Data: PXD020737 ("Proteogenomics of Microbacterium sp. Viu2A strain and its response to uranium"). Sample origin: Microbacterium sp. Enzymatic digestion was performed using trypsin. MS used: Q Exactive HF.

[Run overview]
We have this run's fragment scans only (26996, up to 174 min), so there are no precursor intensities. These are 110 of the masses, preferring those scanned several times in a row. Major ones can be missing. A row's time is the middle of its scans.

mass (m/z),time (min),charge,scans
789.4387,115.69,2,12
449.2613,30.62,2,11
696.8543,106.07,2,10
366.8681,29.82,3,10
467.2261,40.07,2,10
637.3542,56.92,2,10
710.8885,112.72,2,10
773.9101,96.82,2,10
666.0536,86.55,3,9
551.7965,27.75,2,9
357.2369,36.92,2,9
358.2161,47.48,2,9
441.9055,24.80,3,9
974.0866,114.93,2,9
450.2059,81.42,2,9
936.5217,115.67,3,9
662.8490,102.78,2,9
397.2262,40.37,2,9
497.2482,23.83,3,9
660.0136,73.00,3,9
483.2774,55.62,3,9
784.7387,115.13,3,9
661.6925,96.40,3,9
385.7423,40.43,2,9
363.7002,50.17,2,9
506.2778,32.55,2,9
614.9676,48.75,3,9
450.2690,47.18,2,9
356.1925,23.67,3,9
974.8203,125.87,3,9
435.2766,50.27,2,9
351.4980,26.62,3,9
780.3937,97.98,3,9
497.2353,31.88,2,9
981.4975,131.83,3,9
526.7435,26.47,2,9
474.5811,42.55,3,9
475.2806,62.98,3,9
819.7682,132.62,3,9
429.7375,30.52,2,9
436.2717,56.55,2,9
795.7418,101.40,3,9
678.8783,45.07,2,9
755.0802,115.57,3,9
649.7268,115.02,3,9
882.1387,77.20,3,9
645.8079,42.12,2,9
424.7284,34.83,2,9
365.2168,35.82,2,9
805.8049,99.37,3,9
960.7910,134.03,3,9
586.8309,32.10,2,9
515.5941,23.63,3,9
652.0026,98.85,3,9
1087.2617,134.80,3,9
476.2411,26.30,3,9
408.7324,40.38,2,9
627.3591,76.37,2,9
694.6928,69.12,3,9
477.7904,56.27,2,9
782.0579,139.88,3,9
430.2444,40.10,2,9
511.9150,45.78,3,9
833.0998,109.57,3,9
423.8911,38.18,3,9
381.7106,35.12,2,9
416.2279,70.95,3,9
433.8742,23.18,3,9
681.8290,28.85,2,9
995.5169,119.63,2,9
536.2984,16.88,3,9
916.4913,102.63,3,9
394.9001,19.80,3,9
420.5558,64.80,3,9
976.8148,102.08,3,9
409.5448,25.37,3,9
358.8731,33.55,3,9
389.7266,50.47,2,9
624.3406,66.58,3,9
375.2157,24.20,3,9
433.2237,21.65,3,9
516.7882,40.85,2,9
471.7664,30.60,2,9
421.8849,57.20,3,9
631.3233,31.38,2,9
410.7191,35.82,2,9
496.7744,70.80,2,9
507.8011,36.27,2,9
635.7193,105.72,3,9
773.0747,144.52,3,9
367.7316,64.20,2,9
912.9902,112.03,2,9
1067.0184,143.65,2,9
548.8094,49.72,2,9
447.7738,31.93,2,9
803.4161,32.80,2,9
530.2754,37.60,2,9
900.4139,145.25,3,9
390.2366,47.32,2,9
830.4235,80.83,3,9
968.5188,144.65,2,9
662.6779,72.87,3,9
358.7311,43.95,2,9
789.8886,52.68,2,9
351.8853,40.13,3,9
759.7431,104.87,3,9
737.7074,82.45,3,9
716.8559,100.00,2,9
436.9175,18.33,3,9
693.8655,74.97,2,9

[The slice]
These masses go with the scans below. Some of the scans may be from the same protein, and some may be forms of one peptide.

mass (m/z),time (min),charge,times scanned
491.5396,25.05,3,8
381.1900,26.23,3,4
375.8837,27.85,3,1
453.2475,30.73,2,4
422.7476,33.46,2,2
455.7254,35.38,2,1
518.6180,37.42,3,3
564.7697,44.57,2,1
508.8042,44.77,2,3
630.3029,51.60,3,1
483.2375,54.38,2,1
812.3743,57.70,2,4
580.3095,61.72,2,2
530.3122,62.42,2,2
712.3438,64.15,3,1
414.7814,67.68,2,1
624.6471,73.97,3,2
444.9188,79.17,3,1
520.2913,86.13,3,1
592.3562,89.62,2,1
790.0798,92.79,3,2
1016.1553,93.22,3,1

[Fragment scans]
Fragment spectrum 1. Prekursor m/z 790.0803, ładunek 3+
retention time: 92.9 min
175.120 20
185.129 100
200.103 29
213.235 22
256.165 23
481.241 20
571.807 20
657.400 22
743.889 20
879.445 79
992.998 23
Proposed sequence: LAAQNLGDVASADDVRDLVNGVR
ID confidence: very likely
Protein: Alanine--tRNA ligase (alaS, A0A4Y4BA70, Microbacterium maritypicum)
Matched peaks: 175.120 y(1) | 185.129 b(2) | 200.103 internal-AQ | 256.165 b(3) | 481.241 b(5)-17 | 571.807 y(10)(2+) | 657.400 y(6) | 743.889 y(14)(2+) | 879.445 y(17)(2+) | 992.998 y(19)(2+)

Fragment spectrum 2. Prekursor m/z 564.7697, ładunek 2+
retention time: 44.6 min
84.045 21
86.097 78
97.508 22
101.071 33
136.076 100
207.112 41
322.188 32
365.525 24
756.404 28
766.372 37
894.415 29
Proposed sequence: YAQTVDEFR
ID confidence: very likely
Protein: HSP90 family protein (F6W70_03250, A0AAD3X503, Microbacterium maritypicum)
Matched peaks: 84.045 imm(E-18) | 101.071 imm(Q) | 136.076 imm(Y) | 207.112 a(2) | 322.188 y(2) | 766.372 y(6) | 894.415 y(7)

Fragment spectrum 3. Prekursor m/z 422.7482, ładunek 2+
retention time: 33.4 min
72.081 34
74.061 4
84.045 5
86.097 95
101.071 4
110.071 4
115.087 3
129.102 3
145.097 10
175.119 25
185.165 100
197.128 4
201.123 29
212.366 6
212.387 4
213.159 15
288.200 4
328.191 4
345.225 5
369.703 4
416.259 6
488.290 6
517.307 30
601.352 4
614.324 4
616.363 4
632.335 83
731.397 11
Proposed sequence: LVDTAGIR
ID confidence: near certain
Protein: GTPase Der (der, A0A4Y4BCM1, Microbacterium maritypicum)
Matched peaks: 72.081 imm(V) | 74.061 imm(T) | 86.097 imm(L/I) | 175.119 y(1) | 185.165 a(2) | 213.159 b(2) | 288.200 y(2) | 328.191 b(3) | 345.225 y(3) | 416.259 y(4) | 517.307 y(5) | 614.324 y(6)-18 | 632.335 y(6) | 731.397 y(7)

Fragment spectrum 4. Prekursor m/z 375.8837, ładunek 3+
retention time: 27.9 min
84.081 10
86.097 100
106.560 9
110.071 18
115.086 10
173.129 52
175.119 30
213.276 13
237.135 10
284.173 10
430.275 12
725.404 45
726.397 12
Proposed sequence: LSTVSAHAALR
ID confidence: very likely
Protein: Putative pre-16S rRNA nuclease (MLI01_19110, A0A4Y4B5U9, Microbacterium maritypicum)
Matched peaks: 86.097 imm(L/I) | 110.071 imm(H) | 173.129 a(2) | 175.119 y(1) | 284.173 y(5)(2+) | 430.275 y(4) | 725.404 y(7)

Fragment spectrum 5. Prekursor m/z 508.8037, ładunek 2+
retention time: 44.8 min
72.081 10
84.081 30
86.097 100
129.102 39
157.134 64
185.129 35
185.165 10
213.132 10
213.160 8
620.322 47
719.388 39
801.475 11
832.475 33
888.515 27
Proposed sequence: ALIVSEGTVK
ID confidence: very likely
Protein: DNA-binding response regulator (MLI01_31300, A0A4Y4B8N9, Microbacterium maritypicum)
Matched peaks: 72.081 imm(V) | 84.081 imm(K-17) | 86.097 imm(L/I) | 129.102 y(1)-18 | 157.134 a(2) | 185.129 b(2) | 185.165 internal-IV-28 | 213.160 internal-IV | 620.322 y(6) | 719.388 y(7) | 832.475 y(8)

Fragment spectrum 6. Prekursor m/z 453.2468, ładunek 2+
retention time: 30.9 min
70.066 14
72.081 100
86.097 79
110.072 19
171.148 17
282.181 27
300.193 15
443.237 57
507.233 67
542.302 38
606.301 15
Proposed sequence: LSVVGAGM[Oxidation]R
ID confidence: very likely
Protein: Aspartate kinase (NMQ05_13965, A0ACD4B3Z8, Microbacterium maritypicum)
Matched peaks: 72.081 imm(V) | 86.097 imm(L/I) | 282.181 b(3)-18 | 300.193 b(3) | 443.237 y(5)-64 | 507.233 y(5) | 542.302 y(6)-64 | 606.301 y(6)

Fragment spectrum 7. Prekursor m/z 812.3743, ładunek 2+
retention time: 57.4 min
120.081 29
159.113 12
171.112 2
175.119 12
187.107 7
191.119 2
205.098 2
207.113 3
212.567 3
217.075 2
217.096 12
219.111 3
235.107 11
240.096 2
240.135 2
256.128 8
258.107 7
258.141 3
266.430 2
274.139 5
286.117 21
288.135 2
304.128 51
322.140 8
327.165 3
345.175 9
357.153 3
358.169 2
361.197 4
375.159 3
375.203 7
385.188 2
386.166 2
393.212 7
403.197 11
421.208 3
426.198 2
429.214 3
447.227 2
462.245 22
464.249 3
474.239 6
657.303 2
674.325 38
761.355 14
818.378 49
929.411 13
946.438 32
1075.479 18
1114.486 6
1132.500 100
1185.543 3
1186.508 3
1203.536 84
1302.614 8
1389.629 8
Proposed sequence: FSSVAGEQGSPDTWR
ID confidence: near certain
Protein: Catalase (NMQ05_17620, A0ACD4B5A3, Microbacterium maritypicum)
Matched peaks: 120.081 imm(F) | 159.113 internal-SV-28 | 171.112 internal-VA | 175.119 y(1) | 187.107 internal-SV | 207.113 a(2) | 217.096 b(2)-18 | 235.107 b(2) | 240.096 internal-EQ-18 | 256.128 internal-SSV-18 | 258.107 internal-EQ | 274.139 internal-SSV | 288.135 internal-TW | 304.128 b(3)-18 | 322.140 b(3) | 345.175 internal-SSVA | 361.197 y(2) | 386.166 internal-AGEQ | 393.212 a(4) | 403.197 b(4)-18 | 421.208 b(4) | 462.245 y(3) | 474.239 b(5)-18 | 657.303 y(5)-17 | 674.325 y(5) | 761.355 y(6) | 818.378 y(7) | 929.411 y(8)-17 | 946.438 y(8) | 1075.479 y(9) | 1114.486 y(10)-18 | 1132.500 y(10) | 1186.508 y(11)-17 | 1203.536 y(11) | 1302.614 y(12) | 1389.629 y(13)

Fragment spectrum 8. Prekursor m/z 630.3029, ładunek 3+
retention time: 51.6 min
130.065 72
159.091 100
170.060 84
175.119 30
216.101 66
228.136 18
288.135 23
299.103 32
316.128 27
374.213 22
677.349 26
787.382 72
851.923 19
Proposed sequence: WEGYAGVAPTPDRDQAR
ID confidence: very likely
Protein: UPF0256 protein (MLI01_14770, A0A4Y4B787, Microbacterium maritypicum)
Matched peaks: 159.091 imm(W) | 175.119 y(1) | 228.136 internal-AGV | 288.135 a(2) | 316.128 b(2) | 374.213 y(3) | 677.349 y(13)(2+) | 787.382 y(15)(2+) | 851.923 y(16)(2+)

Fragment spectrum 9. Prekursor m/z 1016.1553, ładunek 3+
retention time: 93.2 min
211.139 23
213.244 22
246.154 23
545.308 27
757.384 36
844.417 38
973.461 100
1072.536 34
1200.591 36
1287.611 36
Proposed sequence: GSLTVDYVEGGTGTPDPISGAVESPDAEVAR
ID confidence: very likely
Protein: AAA family ATPase (PWF71_12555, A0AAJ5VEP0, Microbacterium maritypicum)
Matched peaks: 246.154 y(2) | 545.308 y(5) | 757.384 y(7) | 844.417 y(8) | 973.461 y(9) | 1072.536 y(10) | 1200.591 y(12) | 1287.611 y(13)

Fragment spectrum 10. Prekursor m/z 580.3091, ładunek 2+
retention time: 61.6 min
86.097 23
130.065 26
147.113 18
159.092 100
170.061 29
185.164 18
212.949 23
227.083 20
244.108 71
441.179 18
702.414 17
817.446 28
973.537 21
Proposed sequence: WGVDTANAVVK
ID confidence: near certain
Protein: Siderophore-interacting protein (mxcB, A0A4Y4BBF9, Microbacterium maritypicum)
Matched peaks: 147.113 y(1) | 159.092 imm(W) | 244.108 b(2) | 702.414 y(7) | 817.446 y(8) | 973.537 y(10)

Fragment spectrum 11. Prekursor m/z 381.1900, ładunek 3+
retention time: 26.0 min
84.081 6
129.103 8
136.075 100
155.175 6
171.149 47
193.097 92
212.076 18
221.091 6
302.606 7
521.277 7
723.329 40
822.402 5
Proposed sequence: GYVVSDKMDK
ID confidence: very likely
Protein: Small ribosomal subunit protein uS17 (rpsQ, A0AAD3ZZC7, Microbacterium maritypicum)
Matched peaks: 84.081 imm(K-17) | 129.103 y(1)-18 | 136.075 imm(Y) | 193.097 a(2) | 221.091 b(2) | 521.277 y(4) | 723.329 y(6) | 822.402 y(7)

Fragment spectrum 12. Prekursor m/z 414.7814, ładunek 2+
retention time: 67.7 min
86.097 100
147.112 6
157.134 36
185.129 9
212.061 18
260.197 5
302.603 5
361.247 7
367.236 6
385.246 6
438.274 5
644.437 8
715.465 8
Proposed sequence: LAGLITIK
ID confidence: near certain
Protein: IMP dehydrogenase (guaB, A0ACD4B9H0, Microbacterium maritypicum)
Matched peaks: 86.097 imm(L/I) | 147.112 y(1) | 157.134 a(2) | 185.129 b(2) | 260.197 y(2) | 361.247 y(3) | 385.246 internal-GLIT | 644.437 y(6) | 715.465 y(7)

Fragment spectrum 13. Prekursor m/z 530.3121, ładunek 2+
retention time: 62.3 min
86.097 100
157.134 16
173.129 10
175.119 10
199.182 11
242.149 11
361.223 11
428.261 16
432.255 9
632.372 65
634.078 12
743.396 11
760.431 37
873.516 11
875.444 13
Proposed sequence: VSLQSLAVSR
ID confidence: near certain
Protein: ABC-F family ATP-binding cassette domain-containing protein (F6W70_14875, A0AAD3X217, Microbacterium maritypicum)
Matched peaks: 86.097 imm(L/I) | 175.119 y(1) | 242.149 internal-LQ | 361.223 y(3) | 432.255 y(4) | 632.372 y(6) | 760.431 y(7) | 873.516 y(8)

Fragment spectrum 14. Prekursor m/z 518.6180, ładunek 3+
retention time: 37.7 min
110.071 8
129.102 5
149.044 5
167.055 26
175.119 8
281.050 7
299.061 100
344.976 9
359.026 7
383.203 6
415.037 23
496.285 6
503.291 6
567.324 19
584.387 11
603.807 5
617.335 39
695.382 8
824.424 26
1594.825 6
Proposed sequence: RPELAQEINEAKR
ID confidence: near certain
Protein: Glycerol-3-phosphate dehydrogenase [NAD(P)+] (gpsA, A0AAJ5SL08, Microbacterium maritypicum)
Matched peaks: 175.119 y(1) | 383.203 b(3) | 496.285 b(4) | 503.291 y(4) | 567.324 b(5) | 617.335 y(5) | 695.382 b(6) | 824.424 b(7)

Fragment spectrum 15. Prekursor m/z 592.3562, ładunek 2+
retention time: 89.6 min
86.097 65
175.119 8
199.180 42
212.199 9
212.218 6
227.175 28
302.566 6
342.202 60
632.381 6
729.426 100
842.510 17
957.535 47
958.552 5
Proposed sequence: ILDLPTALTAR
ID confidence: near certain
Protein: UPF0256 protein (MLI01_14770, A0A4Y4B787, Microbacterium maritypicum)
Matched peaks: 86.097 imm(L/I) | 175.119 y(1) | 199.180 a(2) | 227.175 b(2) | 342.202 b(3) | 632.381 y(6) | 729.426 y(7) | 842.510 y(8) | 957.535 y(9)

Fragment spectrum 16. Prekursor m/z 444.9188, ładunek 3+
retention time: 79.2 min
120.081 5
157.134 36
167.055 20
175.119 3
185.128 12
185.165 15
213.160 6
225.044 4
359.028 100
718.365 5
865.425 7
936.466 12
Proposed sequence: ALVLAFNKWDR
ID confidence: near certain
Protein: GTPase Der (der, A0A4Y4BCM1, Microbacterium maritypicum)
Matched peaks: 120.081 imm(F) | 157.134 a(2) | 175.119 y(1) | 185.128 b(2) | 718.365 y(5) | 865.425 y(6) | 936.466 y(7)

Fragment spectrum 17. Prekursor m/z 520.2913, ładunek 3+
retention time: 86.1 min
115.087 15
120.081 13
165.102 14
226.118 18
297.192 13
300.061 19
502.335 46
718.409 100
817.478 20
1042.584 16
Proposed sequence: AAVFQPGAVSETLIR
ID confidence: very likely
Protein: Catalase (NMQ05_17620, A0ACD4B5A3, Microbacterium maritypicum)
Matched peaks: 115.087 a(2) | 120.081 imm(F) | 226.118 internal-QP | 502.335 y(4) | 718.409 y(6) | 817.478 y(7) | 1042.584 y(10)

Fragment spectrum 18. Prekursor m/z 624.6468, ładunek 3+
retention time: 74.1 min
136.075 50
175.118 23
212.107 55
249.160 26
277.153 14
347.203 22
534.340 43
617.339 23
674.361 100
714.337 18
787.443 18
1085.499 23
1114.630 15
Proposed sequence: ADESFAHIDVIGGNVATR
ID confidence: very likely
Protein: a variant or close relative of IMP dehydrogenase (guaB, A0ACD4B9H0, Microbacterium maritypicum)
Matched peaks: 175.118 y(1) | 347.203 y(3) | 617.339 y(6) | 674.361 y(7) | 787.443 y(8) | 1085.499 b(10) | 1114.630 y(11)

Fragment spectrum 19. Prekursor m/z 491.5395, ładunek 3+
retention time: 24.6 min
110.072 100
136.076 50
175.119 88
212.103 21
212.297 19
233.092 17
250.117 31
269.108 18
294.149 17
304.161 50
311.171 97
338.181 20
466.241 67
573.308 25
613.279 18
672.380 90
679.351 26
Proposed sequence: NYMHEGQM[Oxidation]QYR
ID confidence: likely
Other candidates: NYM[Oxidation]HEGQMQYR, long shot
Too few site-determining ions to place the modification firmly.
Protein: Catalase (NMQ05_17620, A0ACD4B5A3, Microbacterium maritypicum)
Matched peaks, assuming the first: 110.072 imm(H) | 136.076 imm(Y) | 175.119 y(1) | 250.117 a(2) | 269.108 internal-MH | 338.181 y(2) | 466.241 y(3) | 613.279 y(4)

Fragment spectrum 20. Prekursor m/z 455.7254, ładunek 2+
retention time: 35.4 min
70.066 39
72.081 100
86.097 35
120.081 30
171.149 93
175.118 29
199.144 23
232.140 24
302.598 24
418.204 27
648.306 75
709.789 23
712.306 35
Proposed sequence: VVFM[Oxidation]ADGR
ID confidence: near certain
Protein: ABC-type polar-amino-acid transporter (gluA, A0A4Y4B3Q7, Microbacterium maritypicum)
Matched peaks: 72.081 imm(V) | 120.081 imm(F) | 171.149 a(2) | 175.118 y(1) | 199.144 b(2) | 232.140 y(2) | 418.204 y(4) | 648.306 y(6)-64 | 712.306 y(6)

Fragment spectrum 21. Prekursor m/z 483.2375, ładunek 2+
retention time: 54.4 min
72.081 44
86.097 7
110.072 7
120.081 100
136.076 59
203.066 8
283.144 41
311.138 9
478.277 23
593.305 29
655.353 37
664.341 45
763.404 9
Proposed sequence: SDVADFVGR
ID confidence: near certain
Protein: AAA family ATPase (PWF71_12555, A0AAJ5VEP0, Microbacterium maritypicum)
Matched peaks: 72.081 imm(V) | 120.081 imm(F) | 203.066 b(2) | 478.277 y(4) | 593.305 y(5) | 664.341 y(6) | 763.404 y(7)

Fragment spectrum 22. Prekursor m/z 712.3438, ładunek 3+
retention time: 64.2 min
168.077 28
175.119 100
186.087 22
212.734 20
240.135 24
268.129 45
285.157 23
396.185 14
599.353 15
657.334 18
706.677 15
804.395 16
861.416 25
Proposed sequence: QGVENMYESDQVRPVLDR
ID confidence: very likely
Protein: Alanine--tRNA ligase (alaS, A0A4Y4BA70, Microbacterium maritypicum)
Matched peaks: 168.077 b(2)-18 | 175.119 y(1) | 186.087 b(2) | 268.129 b(3)-17 | 285.157 b(3) | 396.185 b(4)-18 | 599.353 y(5) | 657.334 y(11)(2+) | 706.677 p-17(3+) | 804.395 y(13)(2+) | 861.416 y(14)(2+)

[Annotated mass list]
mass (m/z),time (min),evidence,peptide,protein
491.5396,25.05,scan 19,NYMHEGQM[Oxidation]QYR (site uncertain),Catalase (A0ACD4B5A3)
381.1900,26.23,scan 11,GYVVSDKMDK,rpsQ
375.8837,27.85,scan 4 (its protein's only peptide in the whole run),LSTVSAHAALR,Putative pre-16S rRNA nuclease (A0A4Y4B5U9) (rests on one peptide)
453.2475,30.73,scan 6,LSVVGAGM[Oxidation]R,Aspartate kinase (A0ACD4B3Z8)
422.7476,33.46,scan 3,LVDTAGIR,der
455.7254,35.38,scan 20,VVFM[Oxidation]ADGR,gluA
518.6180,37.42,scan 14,RPELAQEINEAKR,gpsA
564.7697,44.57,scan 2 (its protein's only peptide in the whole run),YAQTVDEFR,HSP90 family protein (A0AAD3X503) (rests on one peptide)
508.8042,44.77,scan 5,ALIVSEGTVK,DNA-binding response regulator (A0A4Y4B8N9)
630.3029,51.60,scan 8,WEGYAGVAPTPDRDQAR,UPF0256 protein (A0A4Y4B787)
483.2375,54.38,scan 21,SDVADFVGR,AAA family ATPase (A0AAJ5VEP0)
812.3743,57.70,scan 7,FSSVAGEQGSPDTWR,Catalase (A0ACD4B5A3)
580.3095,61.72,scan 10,WGVDTANAVVK,mxcB
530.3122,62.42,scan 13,VSLQSLAVSR,ABC-F family ATP-binding cassette domain-containing protein (A0AAD3X217)
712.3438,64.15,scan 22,QGVENMYESDQVRPVLDR,alaS
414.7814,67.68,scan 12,LAGLITIK,guaB
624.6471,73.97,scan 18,ADESFAHIDVIGGNVATR,a variant or close relative of guaB
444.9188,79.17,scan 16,ALVLAFNKWDR,der
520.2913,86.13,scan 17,AAVFQPGAVSETLIR,Catalase (A0ACD4B5A3)
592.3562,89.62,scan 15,ILDLPTALTAR,UPF0256 protein (A0A4Y4B787)
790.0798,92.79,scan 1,LAAQNLGDVASADDVRDLVNGVR,alaS
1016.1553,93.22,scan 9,GSLTVDYVEGGTGTPDPISGAVESPDAEVAR,AAA family ATPase (A0AAJ5VEP0)

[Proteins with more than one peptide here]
- Scans 1 and 22: 2 peptides of Alanine--tRNA ligase (alaS, A0A4Y4BA70, Microbacterium maritypicum). These scans cover residues 242-259 and 781-803 of its 886 residues.
- Scans 3 and 16: 2 peptides of GTPase Der (der, A0A4Y4BCM1, Microbacterium maritypicum). These scans cover residues 291-298 and 352-362 of its 506 residues.
- Scans 7, 17 and 19: 3 peptides of Catalase (NMQ05_17620, A0ACD4B5A3, Microbacterium maritypicum). These scans cover residues 76-105 and 363-373 of its 483 residues.
- Scans 8 and 15: 2 peptides of UPF0256 protein (MLI01_14770, A0A4Y4B787, Microbacterium maritypicum). These scans cover residues 218-234 and 326-336 of its 434 residues.
- Scans 9 and 21: 2 peptides of AAA family ATPase (PWF71_12555, A0AAJ5VEP0, Microbacterium maritypicum). These scans cover residues 921-951 and 993-1001 of its 1222 residues.
- Scans 12 and 18: 2 peptides of IMP dehydrogenase (guaB, A0ACD4B9H0, Microbacterium maritypicum) or of its close relatives.